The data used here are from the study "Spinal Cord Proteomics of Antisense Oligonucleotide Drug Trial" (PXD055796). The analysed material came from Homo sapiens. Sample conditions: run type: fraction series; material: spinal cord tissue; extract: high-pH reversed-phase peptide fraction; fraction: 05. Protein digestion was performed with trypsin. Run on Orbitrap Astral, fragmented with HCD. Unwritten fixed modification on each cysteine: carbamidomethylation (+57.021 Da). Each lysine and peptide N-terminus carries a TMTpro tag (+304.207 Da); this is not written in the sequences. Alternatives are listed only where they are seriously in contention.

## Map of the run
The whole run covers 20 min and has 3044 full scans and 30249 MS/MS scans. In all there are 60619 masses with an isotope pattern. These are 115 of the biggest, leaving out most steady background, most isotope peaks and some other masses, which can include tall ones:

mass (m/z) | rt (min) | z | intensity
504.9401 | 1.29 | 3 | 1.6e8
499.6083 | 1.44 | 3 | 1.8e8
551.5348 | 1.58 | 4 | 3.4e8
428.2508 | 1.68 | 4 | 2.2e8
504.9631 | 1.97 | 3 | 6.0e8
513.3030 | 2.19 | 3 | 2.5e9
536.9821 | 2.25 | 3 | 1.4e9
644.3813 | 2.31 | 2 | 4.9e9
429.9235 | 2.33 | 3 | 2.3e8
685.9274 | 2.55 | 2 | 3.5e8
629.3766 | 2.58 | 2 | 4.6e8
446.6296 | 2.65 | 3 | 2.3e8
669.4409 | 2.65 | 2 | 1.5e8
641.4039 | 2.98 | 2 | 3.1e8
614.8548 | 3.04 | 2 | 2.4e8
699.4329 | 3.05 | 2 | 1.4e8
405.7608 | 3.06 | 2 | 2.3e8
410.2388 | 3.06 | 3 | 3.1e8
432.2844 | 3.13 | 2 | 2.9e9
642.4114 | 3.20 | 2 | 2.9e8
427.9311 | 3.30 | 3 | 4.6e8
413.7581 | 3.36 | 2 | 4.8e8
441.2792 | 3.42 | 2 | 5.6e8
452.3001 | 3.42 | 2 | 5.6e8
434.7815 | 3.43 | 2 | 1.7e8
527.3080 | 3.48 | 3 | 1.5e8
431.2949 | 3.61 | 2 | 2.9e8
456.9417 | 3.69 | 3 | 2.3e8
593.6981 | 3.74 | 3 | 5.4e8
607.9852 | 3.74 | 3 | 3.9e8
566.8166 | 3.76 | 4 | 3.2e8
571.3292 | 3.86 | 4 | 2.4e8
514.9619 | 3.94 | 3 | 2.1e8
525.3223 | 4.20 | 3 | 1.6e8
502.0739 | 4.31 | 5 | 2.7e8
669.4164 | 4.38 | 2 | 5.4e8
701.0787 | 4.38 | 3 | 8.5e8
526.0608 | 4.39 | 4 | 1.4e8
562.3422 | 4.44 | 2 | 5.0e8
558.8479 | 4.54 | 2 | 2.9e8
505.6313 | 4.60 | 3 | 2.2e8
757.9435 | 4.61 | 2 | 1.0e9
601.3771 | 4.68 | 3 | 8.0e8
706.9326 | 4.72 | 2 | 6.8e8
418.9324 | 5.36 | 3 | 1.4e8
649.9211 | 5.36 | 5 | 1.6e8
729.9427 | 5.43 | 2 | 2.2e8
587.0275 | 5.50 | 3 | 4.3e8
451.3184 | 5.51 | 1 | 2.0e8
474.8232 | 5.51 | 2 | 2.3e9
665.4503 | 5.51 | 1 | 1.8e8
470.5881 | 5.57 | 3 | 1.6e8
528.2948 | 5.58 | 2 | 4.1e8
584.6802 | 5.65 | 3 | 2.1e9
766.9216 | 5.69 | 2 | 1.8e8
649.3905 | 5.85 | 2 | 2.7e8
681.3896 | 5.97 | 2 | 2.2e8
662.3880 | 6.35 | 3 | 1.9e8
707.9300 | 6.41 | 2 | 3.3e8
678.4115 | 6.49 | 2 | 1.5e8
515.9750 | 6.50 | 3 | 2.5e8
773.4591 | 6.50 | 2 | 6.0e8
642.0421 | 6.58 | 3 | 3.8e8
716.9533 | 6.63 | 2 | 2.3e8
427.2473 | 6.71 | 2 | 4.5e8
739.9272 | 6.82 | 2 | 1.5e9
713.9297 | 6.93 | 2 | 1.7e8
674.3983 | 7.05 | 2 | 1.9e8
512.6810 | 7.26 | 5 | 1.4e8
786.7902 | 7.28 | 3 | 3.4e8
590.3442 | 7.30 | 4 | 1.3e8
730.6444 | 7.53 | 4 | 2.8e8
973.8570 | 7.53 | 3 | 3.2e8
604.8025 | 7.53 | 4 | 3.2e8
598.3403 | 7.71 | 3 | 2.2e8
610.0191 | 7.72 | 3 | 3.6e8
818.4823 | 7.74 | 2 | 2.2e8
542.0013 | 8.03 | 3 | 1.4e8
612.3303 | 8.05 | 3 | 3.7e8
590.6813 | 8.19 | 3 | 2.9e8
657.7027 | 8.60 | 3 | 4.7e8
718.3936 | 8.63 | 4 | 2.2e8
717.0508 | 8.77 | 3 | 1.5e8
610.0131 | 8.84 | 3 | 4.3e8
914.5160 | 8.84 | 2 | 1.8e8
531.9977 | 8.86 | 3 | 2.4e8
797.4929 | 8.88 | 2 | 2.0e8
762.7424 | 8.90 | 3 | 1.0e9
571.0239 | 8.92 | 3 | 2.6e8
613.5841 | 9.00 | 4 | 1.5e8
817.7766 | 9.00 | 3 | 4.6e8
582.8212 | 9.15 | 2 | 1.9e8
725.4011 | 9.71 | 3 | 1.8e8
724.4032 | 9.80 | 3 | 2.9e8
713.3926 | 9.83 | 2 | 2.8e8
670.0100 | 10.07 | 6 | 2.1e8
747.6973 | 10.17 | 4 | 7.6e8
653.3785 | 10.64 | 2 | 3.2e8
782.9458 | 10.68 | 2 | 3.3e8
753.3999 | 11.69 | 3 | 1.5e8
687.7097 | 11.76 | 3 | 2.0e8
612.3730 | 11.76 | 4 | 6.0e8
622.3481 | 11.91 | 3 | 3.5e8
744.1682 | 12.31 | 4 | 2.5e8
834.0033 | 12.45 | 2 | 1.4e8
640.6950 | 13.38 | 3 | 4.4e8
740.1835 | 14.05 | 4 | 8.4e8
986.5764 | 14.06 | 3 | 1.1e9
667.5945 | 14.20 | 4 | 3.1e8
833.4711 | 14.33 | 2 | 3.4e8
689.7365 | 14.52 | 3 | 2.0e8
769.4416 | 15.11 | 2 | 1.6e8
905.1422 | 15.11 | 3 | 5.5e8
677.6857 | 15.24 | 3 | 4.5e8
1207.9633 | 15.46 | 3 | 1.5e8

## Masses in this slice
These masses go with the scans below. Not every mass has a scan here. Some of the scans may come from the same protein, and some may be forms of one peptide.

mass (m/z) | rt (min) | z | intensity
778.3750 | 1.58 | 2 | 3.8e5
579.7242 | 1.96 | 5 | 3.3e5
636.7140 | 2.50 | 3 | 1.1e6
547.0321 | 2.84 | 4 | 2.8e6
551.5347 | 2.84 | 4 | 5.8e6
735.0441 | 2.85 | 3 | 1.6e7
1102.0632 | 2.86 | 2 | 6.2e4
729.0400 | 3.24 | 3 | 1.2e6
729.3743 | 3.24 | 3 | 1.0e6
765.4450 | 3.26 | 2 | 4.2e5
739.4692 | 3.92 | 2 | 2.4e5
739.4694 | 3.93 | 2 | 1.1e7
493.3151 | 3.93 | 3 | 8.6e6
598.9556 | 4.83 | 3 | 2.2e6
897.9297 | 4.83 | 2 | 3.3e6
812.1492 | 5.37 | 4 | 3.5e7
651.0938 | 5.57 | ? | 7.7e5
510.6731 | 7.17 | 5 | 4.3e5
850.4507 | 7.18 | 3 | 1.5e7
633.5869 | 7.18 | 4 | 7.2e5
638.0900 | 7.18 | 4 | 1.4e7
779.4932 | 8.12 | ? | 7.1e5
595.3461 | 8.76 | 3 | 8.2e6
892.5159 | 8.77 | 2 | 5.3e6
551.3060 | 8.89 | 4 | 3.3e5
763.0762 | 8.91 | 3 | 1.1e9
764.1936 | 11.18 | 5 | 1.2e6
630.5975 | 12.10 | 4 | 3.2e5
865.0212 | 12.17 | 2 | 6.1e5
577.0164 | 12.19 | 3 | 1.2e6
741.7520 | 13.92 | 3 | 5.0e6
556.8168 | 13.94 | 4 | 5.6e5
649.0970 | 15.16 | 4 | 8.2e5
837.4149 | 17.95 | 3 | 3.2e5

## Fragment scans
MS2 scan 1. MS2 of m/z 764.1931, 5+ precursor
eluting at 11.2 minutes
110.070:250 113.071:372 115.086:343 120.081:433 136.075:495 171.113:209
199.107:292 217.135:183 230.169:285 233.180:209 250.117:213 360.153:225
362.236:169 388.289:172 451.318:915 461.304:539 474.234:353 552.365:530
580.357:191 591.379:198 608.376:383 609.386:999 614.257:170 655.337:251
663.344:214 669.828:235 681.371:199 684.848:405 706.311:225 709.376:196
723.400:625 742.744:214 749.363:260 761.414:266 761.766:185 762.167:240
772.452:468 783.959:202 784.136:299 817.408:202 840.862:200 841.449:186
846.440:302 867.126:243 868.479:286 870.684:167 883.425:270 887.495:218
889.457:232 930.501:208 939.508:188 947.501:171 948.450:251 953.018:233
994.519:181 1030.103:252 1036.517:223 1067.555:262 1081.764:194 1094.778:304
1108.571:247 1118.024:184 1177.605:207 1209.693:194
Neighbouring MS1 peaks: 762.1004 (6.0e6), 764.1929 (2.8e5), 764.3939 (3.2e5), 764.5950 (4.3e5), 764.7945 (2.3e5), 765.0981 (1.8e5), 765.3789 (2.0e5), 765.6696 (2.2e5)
Ions assigned:
| m/z | ion |
|---|---|
| 451.32 | y1 +K |
| 552.37 | y2 +T |
| 609.39 | y3 +G |
| 772.45 | y4 +Y |
| 887.50 | y5 +N(deam) |
| 362.24 | b1 +G |
| 461.30 | b2 +V |
| 608.38 | b3 +F |
| 723.40 | b4 +D |
| 883.43 | b5 +C |
| 591.38 | y3-H2O |
| 360.15 | int PFD |
| 110.07 | H immonium |
| 120.08 | F immonium |
| 136.08 | Y immonium |
Ranking:
1. GVFDCRTNVLGHLQQGGAPTPFDRN(deam)YGTK at M+2 (long shot)
2. GVFDCRTN(deam)VLGHLQQGGAPTPFDRNYGTK at M+2 (long shot)
3. GVFDCRTNVLGHLQ(deam)QGGAPTPFDRNYGTK at M+2 (long shot)
4. GVFDCRTNVLGHLQQ(deam)GGAPTPFDRNYGTK at M+2 (long shot)
From: ATP-dependent 6-phosphofructokinase, liver type (PFKL, P17858)

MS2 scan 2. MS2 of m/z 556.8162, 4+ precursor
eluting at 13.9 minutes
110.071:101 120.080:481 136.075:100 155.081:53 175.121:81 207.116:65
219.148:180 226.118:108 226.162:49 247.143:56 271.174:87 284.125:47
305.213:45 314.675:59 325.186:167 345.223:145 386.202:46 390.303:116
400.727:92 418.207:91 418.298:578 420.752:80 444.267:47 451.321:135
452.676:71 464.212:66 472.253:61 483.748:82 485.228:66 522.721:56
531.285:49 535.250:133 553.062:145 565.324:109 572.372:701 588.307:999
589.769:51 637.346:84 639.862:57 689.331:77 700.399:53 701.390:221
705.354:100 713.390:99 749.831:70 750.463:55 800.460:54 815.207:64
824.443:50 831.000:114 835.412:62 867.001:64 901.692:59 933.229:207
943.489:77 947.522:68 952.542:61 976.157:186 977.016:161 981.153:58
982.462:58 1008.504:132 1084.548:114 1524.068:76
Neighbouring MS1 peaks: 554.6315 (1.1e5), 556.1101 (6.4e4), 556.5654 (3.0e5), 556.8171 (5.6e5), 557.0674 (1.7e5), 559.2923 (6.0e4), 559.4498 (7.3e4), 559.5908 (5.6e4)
Ions assigned:
| m/z | ion |
|---|---|
| 175.12 | y1 +R |
| 345.22 | y3 +GL |
| 531.29 | y5 +GE |
| 588.31 | y6 +G |
| 701.39 | y7 +L |
| 800.46 | y8 +V |
| 400.73 | y8²⁺ |
| 947.52 | y9 +F |
| 418.30 | b1 +L |
| 572.37 | b3 +PG |
| 952.54 | b7 |
| 271.17 | y2-NH3 |
| 390.30 | a1 |
| 155.08 | int PG |
| 219.15 | int VF-CO |
| 226.12 | int APG |
| 247.14 | int VF |
| 284.13 | int PDA |
| 325.19 | int PGAV |
| 464.21 | int PGPPD |
| 472.25 | int PGAVF |
| 535.25 | int PGPPDA |
| 120.08 | F immonium |
| 305.21 | intact tag |
Ranking:
1. LPGPPDAPGAVFVLGGEGLR at M+1 (near certain)
From: Chronophin (PDXP, Q96GD0)

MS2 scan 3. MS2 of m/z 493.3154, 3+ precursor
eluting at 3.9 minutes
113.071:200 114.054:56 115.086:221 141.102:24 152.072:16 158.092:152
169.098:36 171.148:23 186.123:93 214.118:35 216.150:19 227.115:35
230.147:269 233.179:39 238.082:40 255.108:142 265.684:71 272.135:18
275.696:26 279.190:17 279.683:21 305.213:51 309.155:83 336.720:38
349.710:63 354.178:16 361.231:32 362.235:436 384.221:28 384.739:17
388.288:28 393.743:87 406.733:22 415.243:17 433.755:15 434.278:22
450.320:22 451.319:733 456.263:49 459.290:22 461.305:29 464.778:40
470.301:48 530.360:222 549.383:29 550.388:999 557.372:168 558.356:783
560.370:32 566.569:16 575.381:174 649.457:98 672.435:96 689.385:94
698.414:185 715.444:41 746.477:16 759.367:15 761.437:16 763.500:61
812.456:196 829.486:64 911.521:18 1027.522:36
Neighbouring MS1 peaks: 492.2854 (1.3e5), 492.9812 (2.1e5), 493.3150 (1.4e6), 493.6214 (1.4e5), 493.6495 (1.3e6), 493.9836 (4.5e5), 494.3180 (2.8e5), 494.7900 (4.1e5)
Ions assigned:
| m/z | ion |
|---|---|
| 451.32 | y1 +K |
| 550.39 | y2 +V |
| 275.70 | y2²⁺ |
| 649.46 | y3 +V |
| 763.50 | y4 +N |
| 362.24 | b1 +G |
| 459.29 | b2 +P |
| 558.36 | b3 +V |
| 715.44 | b4 +R(cit) |
| 829.49 | b5 +N |
| 415.24 | b5²⁺ |
| 464.78 | b6²⁺ +V |
| 746.48 | y4-NH3 |
| 698.41 | b4-NH3 |
| 349.71 | b4-NH3²⁺ |
| 812.46 | b5-NH3 |
| 406.73 | b5-NH3²⁺ |
| 911.52 | b6-NH3 |
| 456.26 | b6-NH3²⁺ |
| 530.36 | a3 |
| 186.12 | int NV-CO |
| 214.12 | int NV |
| 272.14 | int R(cit)N |
| 305.21 | intact tag |
Ranking:
1. GPVR(cit)NVVK (very likely)
From: Tropomodulin-2 (TMOD2, Q9NZR1)

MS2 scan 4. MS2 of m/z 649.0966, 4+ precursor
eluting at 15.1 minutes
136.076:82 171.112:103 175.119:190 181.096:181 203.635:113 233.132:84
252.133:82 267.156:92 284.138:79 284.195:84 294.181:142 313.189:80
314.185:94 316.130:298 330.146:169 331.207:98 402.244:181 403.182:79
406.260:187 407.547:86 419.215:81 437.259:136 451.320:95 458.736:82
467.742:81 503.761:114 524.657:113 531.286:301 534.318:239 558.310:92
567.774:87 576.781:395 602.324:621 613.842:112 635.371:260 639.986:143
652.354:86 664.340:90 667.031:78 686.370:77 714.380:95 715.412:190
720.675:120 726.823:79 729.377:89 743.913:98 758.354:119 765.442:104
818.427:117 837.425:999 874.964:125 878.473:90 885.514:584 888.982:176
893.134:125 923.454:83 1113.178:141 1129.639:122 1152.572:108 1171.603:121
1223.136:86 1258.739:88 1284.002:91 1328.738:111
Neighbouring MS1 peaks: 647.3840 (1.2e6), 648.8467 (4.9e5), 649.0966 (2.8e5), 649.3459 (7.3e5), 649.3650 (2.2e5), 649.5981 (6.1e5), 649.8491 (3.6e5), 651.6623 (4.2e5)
Ions assigned:
| m/z | ion |
|---|---|
| 175.12 | y1 +R |
| 331.21 | y3 +GV |
| 402.24 | y4 +A |
| 531.29 | y5 +E |
| 602.32 | y6 +A |
| 715.41 | y7 +L |
| 885.51 | y9 +GL |
| 1129.64 | y11 +MI |
| 878.47 | y17²⁺ |
| 406.26 | b1 +T |
| 534.32 | b2 +Q |
| 635.37 | b3 +T |
| 837.43 | b5 +SD |
| 314.19 | y3-NH3 |
| 171.11 | int IG |
| 284.20 | int IGL |
| 316.13 | int PAM(ox) |
| 330.15 | int PTM |
Ranking:
1. TQTSDPAM(ox)LPTMIGLLAEAGVR at M+1 (very likely)
From: D-3-phosphoglycerate dehydrogenase (PHGDH, O43175)

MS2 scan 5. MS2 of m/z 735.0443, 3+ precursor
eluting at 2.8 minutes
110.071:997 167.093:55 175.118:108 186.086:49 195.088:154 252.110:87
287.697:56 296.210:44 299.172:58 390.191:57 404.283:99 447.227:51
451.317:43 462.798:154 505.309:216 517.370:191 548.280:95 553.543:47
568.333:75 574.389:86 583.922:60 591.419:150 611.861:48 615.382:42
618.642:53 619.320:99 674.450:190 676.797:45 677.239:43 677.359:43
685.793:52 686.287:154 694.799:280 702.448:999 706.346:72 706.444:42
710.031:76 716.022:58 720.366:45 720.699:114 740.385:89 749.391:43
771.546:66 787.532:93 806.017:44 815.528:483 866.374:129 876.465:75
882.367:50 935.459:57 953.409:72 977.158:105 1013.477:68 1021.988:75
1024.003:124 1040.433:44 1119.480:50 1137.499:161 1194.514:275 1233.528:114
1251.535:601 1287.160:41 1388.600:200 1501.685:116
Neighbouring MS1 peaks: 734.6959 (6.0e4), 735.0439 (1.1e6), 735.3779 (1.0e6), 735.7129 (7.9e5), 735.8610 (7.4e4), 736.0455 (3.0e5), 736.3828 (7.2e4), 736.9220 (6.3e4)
Ions assigned:
| m/z | ion |
|---|---|
| 175.12 | y1 +R |
| 447.23 | y4 +GTN |
| 548.28 | y5 +T |
| 619.32 | y6 +A |
| 706.35 | y7 +S |
| 866.37 | y8 +C |
| 953.41 | y9 +S |
| 1040.43 | y10 +S |
| 1137.50 | y11 +P |
| 1194.51 | y12 +G |
| 1251.54 | y13 +G |
| 1388.60 | y14 +H |
| 694.80 | y14²⁺ |
| 1501.69 | y15 +L |
| 404.28 | b1 +V |
| 517.37 | b2 +L |
| 574.39 | b3 +G |
| 702.45 | b4 +Q |
| 815.53 | b5 +L |
| 505.31 | b7²⁺ +HG |
| 749.39 | b12²⁺ |
| 1119.48 | y11-H2O |
| 1233.53 | y13-H2O |
| 685.79 | y14-H2O²⁺ |
| 686.29 | y14-NH3²⁺ |
| 740.39 | b12-H2O²⁺ |
| 674.45 | a4 |
| 787.53 | a5 |
| 167.09 | int HG-CO |
| 186.09 | int GQ |
| 195.09 | int HG |
| 252.11 | int HGG |
| 299.17 | int LGQ |
| 110.07 | H immonium |
Ranking:
1. VLGQLHGGPSSCSATGTNR (near certain)
From: Protease 1 (P15636, Achromobacter lyticus), a common contaminant

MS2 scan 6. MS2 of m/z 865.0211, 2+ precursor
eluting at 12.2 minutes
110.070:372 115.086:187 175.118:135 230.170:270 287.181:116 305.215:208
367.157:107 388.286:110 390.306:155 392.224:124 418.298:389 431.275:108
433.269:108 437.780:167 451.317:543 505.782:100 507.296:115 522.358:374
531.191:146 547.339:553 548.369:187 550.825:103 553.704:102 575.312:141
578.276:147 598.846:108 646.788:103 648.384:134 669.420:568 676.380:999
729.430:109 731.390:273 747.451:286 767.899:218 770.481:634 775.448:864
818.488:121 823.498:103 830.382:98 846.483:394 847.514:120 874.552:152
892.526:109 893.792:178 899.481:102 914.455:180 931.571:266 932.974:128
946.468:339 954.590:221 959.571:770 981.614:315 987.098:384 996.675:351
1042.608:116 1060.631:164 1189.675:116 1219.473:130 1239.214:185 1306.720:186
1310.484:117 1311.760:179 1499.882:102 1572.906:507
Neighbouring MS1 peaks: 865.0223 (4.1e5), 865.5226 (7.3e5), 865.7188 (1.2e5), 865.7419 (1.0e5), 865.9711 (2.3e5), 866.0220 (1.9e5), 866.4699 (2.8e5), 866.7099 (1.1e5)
Ions assigned:
| m/z | ion |
|---|---|
| 451.32 | y1 +K |
| 522.36 | y2 +A |
| 669.42 | y3 +F |
| 770.48 | y4 +T |
| 954.59 | y6 +AI |
| 1311.76 | y9 +EEV |
| 418.30 | b1 +L |
| 547.34 | b2 +E |
| 676.38 | b3 +E |
| 775.45 | b4 +V |
| 846.48 | b5 +A |
| 959.57 | b6 +I |
| 1060.63 | b7 +T |
| 433.27 | y5-H2O²⁺ |
| 1042.61 | b7-H2O |
| 1189.68 | b8-H2O |
| 390.31 | a1 |
| 648.38 | a3 |
| 747.45 | a4 |
| 818.49 | a5 |
| 931.57 | a6 |
| 305.22 | intact tag |
Ranking:
1. LEEVAITFAK (near certain)
From: Trifunctional enzyme subunit alpha, mitochondrial (HADHA, P40939)

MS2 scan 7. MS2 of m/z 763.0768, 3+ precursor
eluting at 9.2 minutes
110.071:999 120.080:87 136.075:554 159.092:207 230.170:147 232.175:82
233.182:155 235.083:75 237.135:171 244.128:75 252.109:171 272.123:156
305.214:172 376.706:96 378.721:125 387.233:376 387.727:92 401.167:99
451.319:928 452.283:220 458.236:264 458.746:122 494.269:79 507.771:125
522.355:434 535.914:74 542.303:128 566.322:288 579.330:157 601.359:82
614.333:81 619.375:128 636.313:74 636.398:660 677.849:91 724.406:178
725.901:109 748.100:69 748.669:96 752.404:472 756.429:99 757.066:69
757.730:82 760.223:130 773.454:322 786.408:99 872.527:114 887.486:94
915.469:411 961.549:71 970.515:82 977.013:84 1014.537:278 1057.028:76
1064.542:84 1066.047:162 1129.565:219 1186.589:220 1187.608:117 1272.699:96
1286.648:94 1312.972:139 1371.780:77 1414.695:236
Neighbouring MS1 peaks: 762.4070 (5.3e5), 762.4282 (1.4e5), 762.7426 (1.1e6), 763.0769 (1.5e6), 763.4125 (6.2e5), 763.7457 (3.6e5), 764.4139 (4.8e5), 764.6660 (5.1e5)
Ions assigned:
| m/z | ion |
|---|---|
| 451.32 | y1 +K |
| 522.36 | y2 +A |
| 636.40 | y3 +N |
| 773.45 | y4 +H |
| 387.23 | y4²⁺ |
| 872.53 | y5 +V |
| 579.33 | y8²⁺ +GVE |
| 1272.70 | y9 +D |
| 452.28 | b1 +F |
| 566.32 | b2 +N |
| 752.40 | b3 +W |
| 915.47 | b4 +Y |
| 1014.54 | b5 +V |
| 1129.57 | b6 +D |
| 1186.59 | b7 +G |
| 1414.70 | b9 +VE |
| 619.38 | y3-NH3 |
| 756.43 | y4-NH3 |
| 378.72 | y4-NH3²⁺ |
| 542.30 | y7-NH3²⁺ |
| 724.41 | a3 |
| 757.07 | precursor-NH3³⁺ |
| 237.14 | int VH |
| 252.11 | int HN |
| 272.12 | int VDG |
| 401.17 | int DGVE |
| 110.07 | H immonium |
| 120.08 | F immonium |
| 136.08 | Y immonium |
| 159.09 | W immonium |
| 305.21 | intact tag |
Ranking:
1. FNWYVDGVEVHNAK at M+1 (very likely)
From: Immunoglobulin heavy constant gamma 2 (IGHG2, P01859) (or a close relative)

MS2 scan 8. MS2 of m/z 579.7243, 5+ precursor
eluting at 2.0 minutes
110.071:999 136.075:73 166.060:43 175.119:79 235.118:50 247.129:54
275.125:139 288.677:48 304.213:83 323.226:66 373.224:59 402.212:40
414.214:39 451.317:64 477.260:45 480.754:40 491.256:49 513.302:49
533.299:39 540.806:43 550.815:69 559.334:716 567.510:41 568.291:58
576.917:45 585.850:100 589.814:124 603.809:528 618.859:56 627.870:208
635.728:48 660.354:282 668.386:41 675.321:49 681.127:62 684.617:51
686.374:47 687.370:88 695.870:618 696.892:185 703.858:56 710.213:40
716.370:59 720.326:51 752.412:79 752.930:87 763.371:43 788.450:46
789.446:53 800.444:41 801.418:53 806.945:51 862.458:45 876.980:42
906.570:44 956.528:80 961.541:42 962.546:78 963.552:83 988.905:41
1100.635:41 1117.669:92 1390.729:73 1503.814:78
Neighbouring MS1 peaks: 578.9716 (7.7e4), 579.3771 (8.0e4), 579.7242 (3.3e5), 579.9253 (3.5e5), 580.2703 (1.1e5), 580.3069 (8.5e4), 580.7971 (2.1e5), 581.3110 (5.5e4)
Ions assigned:
| m/z | ion |
|---|---|
| 175.12 | y1 +R |
| 304.21 | y2²⁺ +K |
| 906.57 | y5 +VAE |
| 1117.67 | y7 +PN |
| 559.33 | y7²⁺ |
| 373.22 | y7³⁺ |
| 627.87 | y8²⁺ +H |
| 752.93 | y10²⁺ +IH |
| 788.45 | y11²⁺ +A |
| 288.68 | b2²⁺ +RD |
| 491.26 | b5²⁺ +QNY |
| 568.29 | b7²⁺ +PG |
| 603.81 | b8²⁺ +A |
| 660.35 | b9²⁺ +I |
| 1390.73 | b10 +A |
| 695.87 | b10²⁺ |
| 1503.81 | b11 +I |
| 752.41 | b11²⁺ |
| 1100.64 | y7-NH3 |
| 550.82 | y7-NH3²⁺ |
| 618.86 | y8-H2O²⁺ |
| 687.37 | b3-NH3 |
| 800.44 | b4-H2O |
| 801.42 | b4-NH3 |
| 235.12 | int HP |
| 247.13 | int HH-CO |
| 275.13 | int HH |
| 110.07 | H immonium |
| 136.08 | Y immonium |
Ranking:
1. RDQNYPGAIAIHHPNVAEKR (near certain)
From: Protease 1 (P15636, Achromobacter lyticus), a common contaminant

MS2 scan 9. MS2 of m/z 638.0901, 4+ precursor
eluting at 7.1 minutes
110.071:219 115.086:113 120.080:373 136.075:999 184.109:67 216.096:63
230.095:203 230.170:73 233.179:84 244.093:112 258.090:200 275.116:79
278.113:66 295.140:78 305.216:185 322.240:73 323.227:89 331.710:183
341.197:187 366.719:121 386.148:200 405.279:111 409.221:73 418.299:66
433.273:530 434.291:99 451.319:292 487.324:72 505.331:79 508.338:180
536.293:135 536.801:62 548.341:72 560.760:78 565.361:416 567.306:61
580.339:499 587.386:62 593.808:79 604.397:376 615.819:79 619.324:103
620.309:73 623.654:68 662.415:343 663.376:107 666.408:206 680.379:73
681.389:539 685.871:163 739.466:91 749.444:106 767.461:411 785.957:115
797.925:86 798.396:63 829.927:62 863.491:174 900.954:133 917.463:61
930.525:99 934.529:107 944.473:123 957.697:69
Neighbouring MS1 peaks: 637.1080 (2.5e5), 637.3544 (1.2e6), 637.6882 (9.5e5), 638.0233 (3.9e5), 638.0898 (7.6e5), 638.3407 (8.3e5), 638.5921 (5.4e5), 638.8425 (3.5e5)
Ions assigned:
| m/z | ion |
|---|---|
| 451.32 | y1 +K |
| 565.36 | y2 +N |
| 662.42 | y3 +P |
| 331.71 | y3²⁺ |
| 749.44 | y4 +S |
| 863.49 | y5 +N |
| 934.53 | y6 +A |
| 536.29 | y7²⁺ +H |
| 593.81 | y8²⁺ +D |
| 685.87 | y10²⁺ +LA |
| 623.65 | y14³⁺ |
| 433.27 | b1 +Q |
| 580.34 | b2 +F |
| 681.39 | b3 +T |
| 900.95 | b13²⁺ |
| 944.47 | b14²⁺ +S |
| 434.29 | y1-NH3 |
| 548.34 | y2-NH3 |
| 366.72 | y4-NH3²⁺ |
| 797.93 | y12-NH3²⁺ |
| 663.38 | b3-H2O |
| 405.28 | a1 |
| 230.10 | int PC-CO |
| 258.09 | int PC |
| 386.15 | int PCQ |
| 110.07 | H immonium |
| 120.08 | F immonium |
| 305.22 | intact tag |
Ranking:
1. QFTPCQLLADHANSPNK (near certain)
From: Trifunctional enzyme subunit alpha, mitochondrial (HADHA, P40939)
Probably co-isolated: ISVYYNEATGGK/3 at m/z 637.35, with b2 505.33, y2 508.34, b3 604.40, y4 666.41, b4 767.46, b5 930.53

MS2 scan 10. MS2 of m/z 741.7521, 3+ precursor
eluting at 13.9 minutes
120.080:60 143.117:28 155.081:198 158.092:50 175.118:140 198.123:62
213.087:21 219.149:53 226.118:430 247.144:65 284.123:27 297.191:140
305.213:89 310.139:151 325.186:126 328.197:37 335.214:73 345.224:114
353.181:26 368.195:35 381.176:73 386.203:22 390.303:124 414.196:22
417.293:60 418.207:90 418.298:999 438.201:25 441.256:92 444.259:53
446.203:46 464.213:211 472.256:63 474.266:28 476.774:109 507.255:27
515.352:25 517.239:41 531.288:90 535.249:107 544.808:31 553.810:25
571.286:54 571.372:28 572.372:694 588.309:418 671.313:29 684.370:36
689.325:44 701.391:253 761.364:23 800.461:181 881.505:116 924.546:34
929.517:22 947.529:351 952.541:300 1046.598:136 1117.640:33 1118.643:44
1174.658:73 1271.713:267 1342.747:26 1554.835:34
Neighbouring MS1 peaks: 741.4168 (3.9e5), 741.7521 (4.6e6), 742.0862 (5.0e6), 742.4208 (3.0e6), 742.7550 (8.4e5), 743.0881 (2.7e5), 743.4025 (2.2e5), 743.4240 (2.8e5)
Ions assigned:
| m/z | ion |
|---|---|
| 175.12 | y1 +R |
| 345.22 | y3 +GL |
| 474.27 | y4 +E |
| 531.29 | y5 +G |
| 588.31 | y6 +G |
| 701.39 | y7 +L |
| 800.46 | y8 +V |
| 947.53 | y9 +F |
| 1046.60 | y10 +V |
| 1117.64 | y11 +A |
| 1174.66 | y12 +G |
| 1271.71 | y13 +P |
| 1342.75 | y14 +A |
| 1554.84 | y16 +PD |
| 418.30 | b1 +L |
| 515.35 | b2 +P |
| 572.37 | b3 +G |
| 881.51 | b6 +PPD |
| 952.54 | b7 +A |
| 158.09 | y1-NH3 |
| 328.20 | y3-NH3 |
| 571.29 | y6-NH3 |
| 684.37 | y7-NH3 |
| 929.52 | y9-H2O |
| 390.30 | a1 |
| 924.55 | a7 |
| 155.08 | int PG |
| 213.09 | int PD |
| 219.15 | int VF-CO |
| 226.12 | int APG |
| 247.14 | int VF |
| 284.12 | int PDA |
| 310.14 | int PPD |
| 325.19 | int PGAV |
| 381.18 | int PPDA |
| 438.20 | int PDAPG |
| 464.21 | int PGPPD |
| 472.26 | int PGAVF |
| 535.25 | int PGPPDA |
| 120.08 | F immonium |
| 305.21 | intact tag |
| 1118.64 | y11 13C |
Ranking:
1. LPGPPDAPGAVFVLGGEGLR (near certain)
From: Chronophin (PDXP, Q96GD0)

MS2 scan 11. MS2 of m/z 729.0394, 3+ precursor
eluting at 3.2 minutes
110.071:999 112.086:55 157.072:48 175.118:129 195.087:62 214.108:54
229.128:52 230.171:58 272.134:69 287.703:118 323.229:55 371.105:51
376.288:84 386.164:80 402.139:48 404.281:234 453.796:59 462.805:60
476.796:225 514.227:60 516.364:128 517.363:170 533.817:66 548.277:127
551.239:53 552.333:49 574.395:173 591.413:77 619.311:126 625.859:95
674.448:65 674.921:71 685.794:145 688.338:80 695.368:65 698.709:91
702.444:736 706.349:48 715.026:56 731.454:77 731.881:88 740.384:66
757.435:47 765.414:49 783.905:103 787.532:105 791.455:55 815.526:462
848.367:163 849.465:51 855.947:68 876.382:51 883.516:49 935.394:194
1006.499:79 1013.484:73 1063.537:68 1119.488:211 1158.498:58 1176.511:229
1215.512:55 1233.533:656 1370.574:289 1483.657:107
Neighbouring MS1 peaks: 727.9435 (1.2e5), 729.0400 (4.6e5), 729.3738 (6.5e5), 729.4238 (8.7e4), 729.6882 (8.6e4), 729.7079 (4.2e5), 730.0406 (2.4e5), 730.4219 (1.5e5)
Relative to scan 5, this peptide measures about 18.01 Da lighter. Shared peaks include scan 5's b1, b2, b3, b4, b5, y1, y5 and y6. Shifted by that mass: that scan's y7 to 688.34, y8 to 848.37, y9 to 935.39, y11 to 1119.49, y12 to 1176.51.
Ions assigned:
| m/z | ion |
|---|---|
| 175.12 | y1 +R |
| 548.28 | y5 |
| 619.31 | y6 +A |
| 688.34 | y7 +S(-h2o) |
| 848.37 | y8 +C |
| 935.39 | y9 +S |
| 1119.49 | y11 +PS |
| 1176.51 | y12 +G |
| 1233.53 | y13 +G |
| 1370.57 | y14 +H |
| 685.79 | y14²⁺ |
| 1483.66 | y15 +L |
| 404.28 | b1 +V |
| 517.36 | b2 +L |
| 574.40 | b3 +G |
| 702.44 | b4 +Q |
| 815.53 | b5 +L |
| 476.80 | b6²⁺ +H |
| 533.82 | b8²⁺ +GG |
| 625.86 | b10²⁺ +PS |
| 783.91 | b13²⁺ +SCS(-h2o) |
| 272.13 | y2-NH3 |
| 551.24 | y11-H2O²⁺ |
| 1158.50 | y12-H2O |
| 1215.51 | y13-H2O |
| 740.38 | b12-H2O²⁺ |
| 376.29 | a1 |
| 674.45 | a4 |
| 787.53 | a5 |
| 195.09 | int HG |
| 110.07 | H immonium |
| 112.09 | R-NH3 immonium |
Ranking:
1. VLGQLHGGPSSCS(-h2o)ATGTNR (likely)
2. VLGQLHGGPSS(-h2o)CSATGTNR (long shot)
From: Protease 1 (P15636, Achromobacter lyticus), a common contaminant

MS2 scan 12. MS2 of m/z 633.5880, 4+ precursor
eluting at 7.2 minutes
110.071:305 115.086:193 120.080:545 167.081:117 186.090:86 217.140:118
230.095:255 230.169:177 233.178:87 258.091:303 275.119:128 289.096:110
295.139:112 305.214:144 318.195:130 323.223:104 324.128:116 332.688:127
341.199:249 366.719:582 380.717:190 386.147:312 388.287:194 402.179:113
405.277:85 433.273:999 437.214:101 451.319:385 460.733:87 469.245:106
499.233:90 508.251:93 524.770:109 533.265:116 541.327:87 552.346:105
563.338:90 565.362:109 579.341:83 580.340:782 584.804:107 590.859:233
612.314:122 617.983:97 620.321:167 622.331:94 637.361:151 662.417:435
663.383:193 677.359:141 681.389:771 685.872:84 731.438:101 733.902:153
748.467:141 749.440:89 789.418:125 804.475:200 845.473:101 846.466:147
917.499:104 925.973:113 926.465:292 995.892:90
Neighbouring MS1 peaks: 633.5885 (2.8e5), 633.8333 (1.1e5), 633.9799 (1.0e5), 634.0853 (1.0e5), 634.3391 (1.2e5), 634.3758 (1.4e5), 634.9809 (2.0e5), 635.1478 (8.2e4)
Ions assigned: nothing assigned
Ranking: none found

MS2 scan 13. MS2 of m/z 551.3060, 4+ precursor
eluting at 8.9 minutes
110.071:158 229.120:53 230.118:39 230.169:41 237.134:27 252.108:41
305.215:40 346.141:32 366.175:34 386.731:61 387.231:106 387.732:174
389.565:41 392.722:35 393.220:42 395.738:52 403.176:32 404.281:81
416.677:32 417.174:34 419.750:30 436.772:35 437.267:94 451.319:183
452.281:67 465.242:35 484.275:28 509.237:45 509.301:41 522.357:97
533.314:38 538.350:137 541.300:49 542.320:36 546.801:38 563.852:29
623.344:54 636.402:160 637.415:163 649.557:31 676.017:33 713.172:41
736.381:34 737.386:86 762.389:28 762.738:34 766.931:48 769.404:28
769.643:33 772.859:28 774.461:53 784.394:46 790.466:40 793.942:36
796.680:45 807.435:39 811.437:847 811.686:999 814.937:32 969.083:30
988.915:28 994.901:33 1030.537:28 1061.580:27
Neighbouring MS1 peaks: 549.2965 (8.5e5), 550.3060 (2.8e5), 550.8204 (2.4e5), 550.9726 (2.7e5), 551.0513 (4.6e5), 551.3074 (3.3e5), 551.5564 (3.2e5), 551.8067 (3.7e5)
Ions assigned:
| m/z | ion |
|---|---|
| 451.32 | y1 +K |
| 538.35 | y2 +S |
| 637.42 | y3 +V |
| 452.28 | b1 +F |
| 509.30 | b2 +G |
| 623.34 | b4 +GG |
| 737.39 | b5 +N |
| 546.80 | precursor-H2O⁴⁺ |
| 305.22 | intact tag |
Ranking:
1. FGGGNPELLTQM(ox)VSK (very likely)
From: Trifunctional enzyme subunit alpha, mitochondrial (HADHA, P40939)

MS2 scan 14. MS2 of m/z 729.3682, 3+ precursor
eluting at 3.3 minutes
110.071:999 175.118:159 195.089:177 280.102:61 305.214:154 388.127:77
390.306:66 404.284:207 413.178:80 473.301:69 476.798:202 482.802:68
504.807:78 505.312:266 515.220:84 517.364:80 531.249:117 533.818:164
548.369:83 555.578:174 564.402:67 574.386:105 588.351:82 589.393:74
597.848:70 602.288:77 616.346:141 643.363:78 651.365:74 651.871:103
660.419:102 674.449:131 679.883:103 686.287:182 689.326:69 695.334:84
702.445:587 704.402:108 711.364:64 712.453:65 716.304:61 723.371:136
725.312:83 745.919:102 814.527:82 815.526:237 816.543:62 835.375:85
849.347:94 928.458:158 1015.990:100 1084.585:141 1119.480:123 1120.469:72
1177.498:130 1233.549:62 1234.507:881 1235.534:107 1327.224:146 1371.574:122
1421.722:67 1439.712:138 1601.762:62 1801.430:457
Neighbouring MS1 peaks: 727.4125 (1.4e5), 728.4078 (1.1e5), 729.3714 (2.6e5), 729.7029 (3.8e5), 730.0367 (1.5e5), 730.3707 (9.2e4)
Relative to scan 5, the neutral mass is about 17.03 Da lighter. Recurring here: that scan's b1, b2, b3, b4, b5, b7²⁺ and y1. Moved by the same mass: that scan's y5 to 531.25, y6 to 602.29, y7 to 689.33, y8 to 849.35, y11 to 1120.47.
Ions assigned:
| m/z | ion |
|---|---|
| 175.12 | y1 +R |
| 531.25 | y5 |
| 602.29 | y6 +A |
| 689.33 | y7 +S |
| 849.35 | y8 +C |
| 1120.47 | y11 +PSS |
| 1177.50 | y12 +G |
| 1234.51 | y13 +G |
| 1371.57 | y14 +H |
| 686.29 | y14²⁺ |
| 835.38 | y17²⁺ +GQL |
| 404.28 | b1 +V |
| 517.36 | b2 +L |
| 574.39 | b3 +G |
| 702.45 | b4 +Q |
| 815.53 | b5 +L |
| 476.80 | b6²⁺ +H |
| 505.31 | b7²⁺ +G |
| 533.82 | b8²⁺ +G |
| 413.18 | y4-NH3 |
| 674.45 | a4 |
| 723.37 | precursor-H2O³⁺ |
| 195.09 | int HG |
| 110.07 | H immonium |
| 305.21 | intact tag |
Ranking:
1. VLGQLHGGPSSCSATGTN(-nh3)R (likely)
From: Protease 1 (P15636, Achromobacter lyticus), a common contaminant, if the peptide is right

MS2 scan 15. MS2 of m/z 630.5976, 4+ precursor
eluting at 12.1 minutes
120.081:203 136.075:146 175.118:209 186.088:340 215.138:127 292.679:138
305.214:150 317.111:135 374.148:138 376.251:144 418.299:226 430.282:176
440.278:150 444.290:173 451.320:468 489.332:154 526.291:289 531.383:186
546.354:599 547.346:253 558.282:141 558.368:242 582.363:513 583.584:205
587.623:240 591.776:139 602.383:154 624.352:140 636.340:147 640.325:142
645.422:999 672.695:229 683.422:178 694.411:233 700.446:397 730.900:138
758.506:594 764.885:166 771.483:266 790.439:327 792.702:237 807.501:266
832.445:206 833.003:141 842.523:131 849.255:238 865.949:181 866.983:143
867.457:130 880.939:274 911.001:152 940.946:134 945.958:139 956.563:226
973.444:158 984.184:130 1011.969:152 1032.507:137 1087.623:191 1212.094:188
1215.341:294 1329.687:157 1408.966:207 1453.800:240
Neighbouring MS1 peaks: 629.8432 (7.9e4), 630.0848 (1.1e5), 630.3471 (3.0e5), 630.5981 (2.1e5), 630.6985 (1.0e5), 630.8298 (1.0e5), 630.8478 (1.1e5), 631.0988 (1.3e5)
Ions assigned:
| m/z | ion |
|---|---|
| 175.12 | y1 +R |
| 376.25 | b1 +A |
| 489.33 | b2 +I |
| 546.35 | b3 +G |
| 645.42 | b4 +V |
| 758.51 | b5 +L |
| 683.42 | y6-H2O |
| 374.15 | int GMNA |
| 305.21 | intact tag |
Ranking:
1. AIGVLTSGGDAQGMNAAVRAVTR (very likely)
From: ATP-dependent 6-phosphofructokinase, liver type (PFKL, P17858)

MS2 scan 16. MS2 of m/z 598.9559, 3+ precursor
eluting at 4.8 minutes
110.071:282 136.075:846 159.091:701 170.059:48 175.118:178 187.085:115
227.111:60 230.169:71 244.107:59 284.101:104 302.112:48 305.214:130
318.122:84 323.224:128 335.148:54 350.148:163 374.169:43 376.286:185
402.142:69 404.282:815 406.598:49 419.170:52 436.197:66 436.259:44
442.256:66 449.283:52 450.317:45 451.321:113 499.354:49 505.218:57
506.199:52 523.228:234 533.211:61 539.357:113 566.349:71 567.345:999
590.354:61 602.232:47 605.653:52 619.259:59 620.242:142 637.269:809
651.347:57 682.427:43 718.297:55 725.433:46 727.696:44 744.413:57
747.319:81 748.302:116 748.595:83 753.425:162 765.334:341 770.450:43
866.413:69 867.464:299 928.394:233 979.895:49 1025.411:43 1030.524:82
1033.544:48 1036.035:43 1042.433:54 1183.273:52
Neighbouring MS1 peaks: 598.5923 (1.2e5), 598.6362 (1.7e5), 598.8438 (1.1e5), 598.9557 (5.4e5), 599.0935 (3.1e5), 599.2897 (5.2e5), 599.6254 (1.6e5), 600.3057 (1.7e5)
Ions assigned:
| m/z | ion |
|---|---|
| 175.12 | y1 +R |
| 335.15 | y2 +C |
| 436.20 | y3 +T |
| 523.23 | y4 +S |
| 637.27 | y5 +N |
| 765.33 | y6 +Q |
| 928.39 | y7 +Y |
| 1042.43 | y8 +N |
| 404.28 | b1 +V |
| 567.35 | b2 +Y |
| 753.43 | b3 +W |
| 867.46 | b4 +N |
| 1030.52 | b5 +Y |
| 318.12 | y2-NH3 |
| 419.17 | y3-NH3 |
| 505.22 | y4-H2O |
| 506.20 | y4-NH3 |
| 619.26 | y5-H2O |
| 620.24 | y5-NH3 |
| 747.32 | y6-H2O |
| 748.30 | y6-NH3 |
| 1025.41 | y8-NH3 |
| 376.29 | a1 |
| 539.36 | a2 |
| 725.43 | a3 |
| 350.15 | int YW |
| 136.08 | Y immonium |
| 159.09 | W immonium |
| 305.21 | intact tag |
Ranking:
1. VYWNYQNSTCR (near certain)
From: Protease 1 (P15636, Achromobacter lyticus), a common contaminant

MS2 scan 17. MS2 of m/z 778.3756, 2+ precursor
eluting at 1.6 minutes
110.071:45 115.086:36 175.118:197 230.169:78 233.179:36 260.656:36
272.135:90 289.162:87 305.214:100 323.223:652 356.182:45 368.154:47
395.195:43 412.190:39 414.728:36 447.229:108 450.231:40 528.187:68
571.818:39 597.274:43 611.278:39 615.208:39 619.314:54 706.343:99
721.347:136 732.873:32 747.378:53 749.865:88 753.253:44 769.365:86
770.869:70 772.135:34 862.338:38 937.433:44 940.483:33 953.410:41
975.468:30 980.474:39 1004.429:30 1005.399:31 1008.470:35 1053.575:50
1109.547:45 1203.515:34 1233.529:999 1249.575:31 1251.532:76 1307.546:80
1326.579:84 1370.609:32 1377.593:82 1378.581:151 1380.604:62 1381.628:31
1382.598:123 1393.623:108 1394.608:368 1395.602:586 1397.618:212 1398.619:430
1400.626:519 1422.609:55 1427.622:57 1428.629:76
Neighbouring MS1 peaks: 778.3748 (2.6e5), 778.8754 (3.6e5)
Compared with scan 5, the neutral mass is about 647.37 Da lighter. Shared peaks include that scan's y1, y4, y6, y7 and y9.
Ions assigned:
| m/z | ion |
|---|---|
| 175.12 | y1 +R |
| 289.16 | y2 +N |
| 447.23 | y4 +GT |
| 619.31 | y6 +AT |
| 706.34 | y7 +S |
| 953.41 | y9 +SC |
| 937.43 | b7 |
| 1008.47 | b8 +A |
| 1381.63 | b12 |
| 272.14 | y2-NH3 |
| 1249.58 | b11-H2O |
| 980.47 | a8 |
| 769.37 | precursor-H2O²⁺ |
| 305.21 | intact tag |
Ranking:
1. GGPSSCSATGTNR (very likely)
From: Protease 1 (P15636, Achromobacter lyticus), a common contaminant

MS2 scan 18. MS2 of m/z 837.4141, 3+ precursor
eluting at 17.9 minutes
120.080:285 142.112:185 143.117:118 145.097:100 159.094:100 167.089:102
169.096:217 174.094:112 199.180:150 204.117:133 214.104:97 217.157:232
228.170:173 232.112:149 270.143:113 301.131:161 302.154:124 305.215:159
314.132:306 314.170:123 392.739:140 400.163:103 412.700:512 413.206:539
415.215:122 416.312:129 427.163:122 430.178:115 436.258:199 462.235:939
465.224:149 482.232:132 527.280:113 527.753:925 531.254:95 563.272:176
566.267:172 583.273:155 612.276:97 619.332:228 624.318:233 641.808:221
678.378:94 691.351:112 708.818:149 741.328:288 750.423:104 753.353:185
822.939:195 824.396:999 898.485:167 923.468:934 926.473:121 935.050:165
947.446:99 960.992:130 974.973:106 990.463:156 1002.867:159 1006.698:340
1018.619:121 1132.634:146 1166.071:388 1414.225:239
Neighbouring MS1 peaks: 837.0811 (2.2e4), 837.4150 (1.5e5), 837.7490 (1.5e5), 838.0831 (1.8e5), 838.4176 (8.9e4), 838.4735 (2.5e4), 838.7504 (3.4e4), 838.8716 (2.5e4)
Ions assigned:
| m/z | ion |
|---|---|
| 217.16 | y2 +VV |
| 436.26 | b1 +M |
| 624.32 | b3 +GM |
| 753.35 | b4 +E |
| 824.40 | b5 +A |
| 923.47 | b6 +V |
| 305.22 | intact tag |
Ranking:
1. MGMEAVMALLEATPDTPACVV (very likely)
From: ATP-dependent 6-phosphofructokinase, liver type (PFKL, P17858)

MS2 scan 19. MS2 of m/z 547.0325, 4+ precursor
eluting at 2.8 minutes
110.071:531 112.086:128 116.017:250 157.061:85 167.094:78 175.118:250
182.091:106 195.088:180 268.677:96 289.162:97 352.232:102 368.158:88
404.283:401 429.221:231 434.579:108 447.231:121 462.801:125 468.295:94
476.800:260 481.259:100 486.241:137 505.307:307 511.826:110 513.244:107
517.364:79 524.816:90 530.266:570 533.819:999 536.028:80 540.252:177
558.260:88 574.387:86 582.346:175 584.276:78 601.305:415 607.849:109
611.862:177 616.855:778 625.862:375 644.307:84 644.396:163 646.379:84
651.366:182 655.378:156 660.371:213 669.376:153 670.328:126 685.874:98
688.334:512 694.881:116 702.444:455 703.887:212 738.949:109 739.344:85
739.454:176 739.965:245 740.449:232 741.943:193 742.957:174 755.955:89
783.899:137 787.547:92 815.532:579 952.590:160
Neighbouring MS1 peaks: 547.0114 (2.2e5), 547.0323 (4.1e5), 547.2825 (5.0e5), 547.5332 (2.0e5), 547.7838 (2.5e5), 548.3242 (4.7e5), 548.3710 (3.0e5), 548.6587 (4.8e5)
Compared with scan 5, this peptide measures about 18.01 Da lighter. The peaks in common include scan 5's b1, b2, b3, b4, b5, b7²⁺, y1 and y4. Moved by the same mass: that scan's y5 to 530.27, y6 to 601.31, y7 to 688.33.
Ions assigned:
| m/z | ion |
|---|---|
| 175.12 | y1 +R |
| 289.16 | y2 +N |
| 447.23 | y4 +GT |
| 530.27 | y5 +T(-h2o) |
| 601.31 | y6 +A |
| 688.33 | y7 +S |
| 404.28 | b1 +V |
| 517.36 | b2 +L |
| 574.39 | b3 +G |
| 702.44 | b4 +Q |
| 815.53 | b5 +L |
| 952.59 | b6 +H |
| 476.80 | b6²⁺ |
| 505.31 | b7²⁺ +G |
| 533.82 | b8²⁺ +G |
| 582.35 | b9²⁺ +P |
| 625.86 | b10²⁺ +S |
| 669.38 | b11²⁺ +S |
| 429.22 | y4-H2O |
| 513.24 | y5-NH3 |
| 584.28 | y6-NH3 |
| 670.33 | y7-H2O |
| 524.82 | b8-H2O²⁺ |
| 616.86 | b10-H2O²⁺ |
| 660.37 | b11-H2O²⁺ |
| 783.90 | b13-H2O²⁺ |
| 167.09 | int HG-CO |
| 195.09 | int HG |
| 110.07 | H immonium |
| 112.09 | R-NH3 immonium |
Ranking:
1. VLGQLHGGPSSCSAT(-h2o)GTNR (toss-up)
2. VLGQLHGGPSSCSATGT(-h2o)NR (long shot)
From: Protease 1 (P15636, Achromobacter lyticus), a common contaminant

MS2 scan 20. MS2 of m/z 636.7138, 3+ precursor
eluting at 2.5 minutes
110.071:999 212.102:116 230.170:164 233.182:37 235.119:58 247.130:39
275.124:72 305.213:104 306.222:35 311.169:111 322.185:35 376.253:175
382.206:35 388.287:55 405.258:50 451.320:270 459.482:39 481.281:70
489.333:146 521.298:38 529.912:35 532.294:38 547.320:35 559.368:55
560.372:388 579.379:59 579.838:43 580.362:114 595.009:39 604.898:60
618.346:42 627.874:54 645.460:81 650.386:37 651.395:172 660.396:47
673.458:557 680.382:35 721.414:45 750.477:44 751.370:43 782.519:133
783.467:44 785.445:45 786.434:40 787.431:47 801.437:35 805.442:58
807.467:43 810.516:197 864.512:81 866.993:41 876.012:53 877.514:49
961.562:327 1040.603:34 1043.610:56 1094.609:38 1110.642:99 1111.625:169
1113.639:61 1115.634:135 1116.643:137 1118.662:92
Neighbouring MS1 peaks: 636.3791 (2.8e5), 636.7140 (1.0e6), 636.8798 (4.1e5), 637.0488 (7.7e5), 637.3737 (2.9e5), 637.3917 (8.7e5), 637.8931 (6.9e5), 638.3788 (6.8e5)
Ions assigned:
| m/z | ion |
|---|---|
| 451.32 | y1 +K |
| 580.36 | y2 +E |
| 651.40 | y3 +A |
| 750.48 | y4 +V |
| 864.51 | y5 +N |
| 961.56 | y6 +P |
| 481.28 | y6²⁺ |
| 618.35 | y8²⁺ +HH |
| 376.25 | b1 +A |
| 489.33 | b2 +I |
| 560.37 | b3 +A |
| 673.46 | b4 +I |
| 810.52 | b5 +H |
| 579.84 | b8²⁺ +HPN |
| 645.46 | a4 |
| 782.52 | a5 |
| 212.10 | int PN |
| 235.12 | int HP |
| 247.13 | int HH-CO |
| 275.12 | int HH |
| 311.17 | int PNV |
| 322.19 | int AIH |
| 382.21 | int PNVA |
| 110.07 | H immonium |
| 305.21 | intact tag |
Ranking:
1. AIAIHHPNVAEK (near certain)
From: Protease 1 (P15636, Achromobacter lyticus), a common contaminant

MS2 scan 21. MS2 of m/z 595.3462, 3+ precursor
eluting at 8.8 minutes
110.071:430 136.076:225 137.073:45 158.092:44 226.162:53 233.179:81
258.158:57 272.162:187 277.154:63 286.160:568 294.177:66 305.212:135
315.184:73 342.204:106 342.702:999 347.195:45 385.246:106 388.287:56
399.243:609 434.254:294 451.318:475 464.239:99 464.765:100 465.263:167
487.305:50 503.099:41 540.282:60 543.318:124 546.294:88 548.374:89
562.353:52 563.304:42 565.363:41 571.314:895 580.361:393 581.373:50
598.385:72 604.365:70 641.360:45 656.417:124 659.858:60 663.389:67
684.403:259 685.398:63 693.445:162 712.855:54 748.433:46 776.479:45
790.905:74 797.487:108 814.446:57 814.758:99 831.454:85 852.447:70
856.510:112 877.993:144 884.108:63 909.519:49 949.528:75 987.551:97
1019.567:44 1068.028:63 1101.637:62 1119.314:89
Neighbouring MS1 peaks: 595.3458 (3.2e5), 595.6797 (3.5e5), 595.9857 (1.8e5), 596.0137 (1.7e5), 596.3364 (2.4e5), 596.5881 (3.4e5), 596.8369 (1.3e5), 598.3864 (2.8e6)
Ions assigned:
| m/z | ion |
|---|---|
| 451.32 | y1 +K |
| 226.16 | y1²⁺ |
| 580.36 | y2 +E |
| 693.45 | y3 +L |
| 856.51 | y4 +Y |
| 987.55 | y5 +M |
| 434.25 | b1 +E |
| 571.31 | b2 +H |
| 286.16 | b2²⁺ |
| 684.40 | b3 +L |
| 342.70 | b3²⁺ |
| 797.49 | b4 +L |
| 399.24 | b4²⁺ |
| 464.77 | b5²⁺ +M |
| 546.29 | b6²⁺ +Y |
| 562.35 | y2-H2O |
| 277.15 | b2-H2O²⁺ |
| 543.32 | a2 |
| 110.07 | H immonium |
| 136.08 | Y immonium |
| 305.21 | intact tag |
Ranking:
1. EHLLMYLEK (near certain)
From: Tropomodulin-2 (TMOD2, Q9NZR1)

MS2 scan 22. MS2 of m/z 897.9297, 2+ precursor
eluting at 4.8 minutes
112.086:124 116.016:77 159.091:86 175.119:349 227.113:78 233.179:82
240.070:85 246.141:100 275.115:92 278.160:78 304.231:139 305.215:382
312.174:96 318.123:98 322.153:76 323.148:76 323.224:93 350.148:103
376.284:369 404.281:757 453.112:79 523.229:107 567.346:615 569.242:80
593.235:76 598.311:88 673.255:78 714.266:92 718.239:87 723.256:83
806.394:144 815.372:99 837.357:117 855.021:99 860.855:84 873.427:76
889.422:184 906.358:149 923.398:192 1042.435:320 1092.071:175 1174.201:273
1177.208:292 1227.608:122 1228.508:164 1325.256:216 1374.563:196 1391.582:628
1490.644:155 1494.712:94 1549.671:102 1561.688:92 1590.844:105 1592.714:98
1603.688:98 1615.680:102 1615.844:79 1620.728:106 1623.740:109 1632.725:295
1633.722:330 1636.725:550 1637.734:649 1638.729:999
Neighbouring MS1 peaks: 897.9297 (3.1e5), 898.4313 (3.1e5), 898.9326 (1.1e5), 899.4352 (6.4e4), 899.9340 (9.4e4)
Same neutral mass as scan 16, in a different charge state and at about the same time. Recurring here: scan 16's b1, b2, y1, y4 and y8.
Ions assigned:
| m/z | ion |
|---|---|
| 175.12 | y1 +R |
| 523.23 | y4 +STC |
| 1042.44 | y8 |
| 1228.51 | y9 +W |
| 1391.58 | y10 +Y |
| 404.28 | b1 +V |
| 567.35 | b2 +Y |
| 1620.73 | b10 |
| 318.12 | y2-NH3 |
| 1374.56 | y10-NH3 |
| 376.28 | a1 |
| 889.42 | precursor-NH3²⁺ |
| 112.09 | R-NH3 immonium |
| 159.09 | W immonium |
| 305.22 | intact tag |
Ranking:
1. VYWNYQNSTCR (near certain)
From: Protease 1 (P15636, Achromobacter lyticus), a common contaminant

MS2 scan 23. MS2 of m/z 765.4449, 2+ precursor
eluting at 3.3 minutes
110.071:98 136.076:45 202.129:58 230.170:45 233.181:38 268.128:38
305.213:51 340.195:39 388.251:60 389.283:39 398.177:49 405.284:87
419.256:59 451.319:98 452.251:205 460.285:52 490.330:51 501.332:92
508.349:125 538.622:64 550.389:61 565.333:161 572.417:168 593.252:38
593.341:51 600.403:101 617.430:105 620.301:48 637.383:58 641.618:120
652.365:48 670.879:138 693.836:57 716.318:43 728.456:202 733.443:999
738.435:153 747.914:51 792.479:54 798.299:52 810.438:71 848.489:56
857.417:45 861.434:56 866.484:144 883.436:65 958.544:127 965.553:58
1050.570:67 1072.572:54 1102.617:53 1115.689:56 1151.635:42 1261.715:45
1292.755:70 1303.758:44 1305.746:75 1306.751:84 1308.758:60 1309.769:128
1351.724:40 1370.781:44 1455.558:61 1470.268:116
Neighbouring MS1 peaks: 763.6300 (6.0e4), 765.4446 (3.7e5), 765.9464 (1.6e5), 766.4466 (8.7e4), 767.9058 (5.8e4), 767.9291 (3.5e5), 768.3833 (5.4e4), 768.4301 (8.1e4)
Ions assigned:
| m/z | ion |
|---|---|
| 451.32 | y1 +K |
| 508.35 | y2 +G |
| 637.38 | y3 +E |
| 738.44 | y4 +T |
| 866.48 | y5 +Q |
| 965.55 | y6 +V |
| 452.25 | b1 +M(ox) |
| 565.33 | b2 +L |
| 490.33 | y2-H2O |
| 848.49 | y5-H2O |
| 501.33 | b2-CH4SO |
| 600.40 | b3-CH4SO |
| 733.44 | precursor-CH4SO²⁺ |
| 305.21 | intact tag |
Ranking:
1. M(ox)LVQTEGK (near certain)
From: Probable bifunctional dTTP/UTP pyrophosphatase/methyltransferase protein (ASMTL, O95671)

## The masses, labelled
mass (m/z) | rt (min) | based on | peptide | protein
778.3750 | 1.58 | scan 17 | GGPSSCSATGTNR | Protease 1 (P15636) of Achromobacter lyticus, a contaminant
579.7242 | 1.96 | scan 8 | RDQNYPGAIAIHHPNVAEKR | Protease 1 (P15636) of Achromobacter lyticus, a contaminant
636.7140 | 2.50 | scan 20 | AIAIHHPNVAEK | Protease 1 (P15636) of Achromobacter lyticus, a contaminant
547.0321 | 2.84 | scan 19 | VLGQLHGGPSSCSAT(-h2o)GTNR (site uncertain) | Protease 1 (P15636) of Achromobacter lyticus, a contaminant
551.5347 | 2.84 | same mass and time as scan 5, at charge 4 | VLGQLHGGPSSCSATGTNR | Protease 1 (P15636) of Achromobacter lyticus, a contaminant
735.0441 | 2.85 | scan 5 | VLGQLHGGPSSCSATGTNR | Protease 1 (P15636) of Achromobacter lyticus, a contaminant
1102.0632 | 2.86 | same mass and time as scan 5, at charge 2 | VLGQLHGGPSSCSATGTNR | Protease 1 (P15636) of Achromobacter lyticus, a contaminant
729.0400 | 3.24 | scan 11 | VLGQLHGGPSSCS(-h2o)ATGTNR (site uncertain) | Protease 1 (P15636) of Achromobacter lyticus, a contaminant
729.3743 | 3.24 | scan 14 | VLGQLHGGPSSCSATGTN(-nh3)R (uncertain) | Protease 1 (P15636) of Achromobacter lyticus, a contaminant, if the peptide is right
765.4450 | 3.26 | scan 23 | M(ox)LVQTEGK | ASMTL
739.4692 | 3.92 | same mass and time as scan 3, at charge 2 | GPVR(cit)NVVK | TMOD2
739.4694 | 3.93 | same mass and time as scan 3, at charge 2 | GPVR(cit)NVVK | TMOD2
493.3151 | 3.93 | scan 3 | GPVR(cit)NVVK | TMOD2
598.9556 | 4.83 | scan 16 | VYWNYQNSTCR | Protease 1 (P15636) of Achromobacter lyticus, a contaminant
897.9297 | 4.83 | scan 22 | VYWNYQNSTCR | Protease 1 (P15636) of Achromobacter lyticus, a contaminant
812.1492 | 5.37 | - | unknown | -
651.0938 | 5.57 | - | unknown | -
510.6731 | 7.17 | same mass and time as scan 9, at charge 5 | QFTPCQLLADHANSPNK | HADHA
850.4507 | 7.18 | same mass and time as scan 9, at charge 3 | QFTPCQLLADHANSPNK | HADHA
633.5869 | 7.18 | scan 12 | unknown | -
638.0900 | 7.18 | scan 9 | QFTPCQLLADHANSPNK | HADHA
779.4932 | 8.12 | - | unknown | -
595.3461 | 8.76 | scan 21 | EHLLMYLEK | TMOD2
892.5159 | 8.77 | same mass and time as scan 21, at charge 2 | EHLLMYLEK | TMOD2
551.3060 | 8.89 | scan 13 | FGGGNPELLTQM(ox)VSK | HADHA
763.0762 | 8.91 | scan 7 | FNWYVDGVEVHNAK at M+1 | IGHG2 (or a close relative)
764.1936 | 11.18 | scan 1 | GVFDCRTNVLGHLQQGGAPTPFDRN(deam)YGTK at M+2 (uncertain) | PFKL
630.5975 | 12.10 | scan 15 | AIGVLTSGGDAQGMNAAVRAVTR | PFKL
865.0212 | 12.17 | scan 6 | LEEVAITFAK | HADHA
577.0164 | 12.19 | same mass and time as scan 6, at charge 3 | LEEVAITFAK | HADHA
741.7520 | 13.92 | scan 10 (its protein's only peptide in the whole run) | LPGPPDAPGAVFVLGGEGLR | PDXP (rests on one peptide)
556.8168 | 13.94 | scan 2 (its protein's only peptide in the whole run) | LPGPPDAPGAVFVLGGEGLR at M+1 | PDXP (rests on one peptide)
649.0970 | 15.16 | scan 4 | TQTSDPAM(ox)LPTMIGLLAEAGVR at M+1 | PHGDH
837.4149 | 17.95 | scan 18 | MGMEAVMALLEATPDTPACVV | PFKL

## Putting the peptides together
- Scans 1, 15 and 18: 3 peptides of ATP-dependent 6-phosphofructokinase, liver type (PFKL, P17858). These scans cover residues 17-39, 316-336 and 649-677 of its 780 residues.
- Scans 3 and 21: 2 peptides of Tropomodulin-2 (TMOD2, Q9NZR1). These scans cover residues 67-75 and 161-168 of its 351 residues.
- Scans 5, 8, 11, 16, 17, 19, 20 and 22: 5 peptides of Protease 1 (P15636, Achromobacter lyticus), a common contaminant. These scans cover residues 276-286, 342-361 and 410-428 of its 653 residues. Scan 14 may belong here too.
- Scans 6, 9 and 13: 3 peptides of Trifunctional enzyme subunit alpha, mitochondrial (HADHA, P40939). These scans cover residues 240-249, 611-625 and 743-759 of its 763 residues.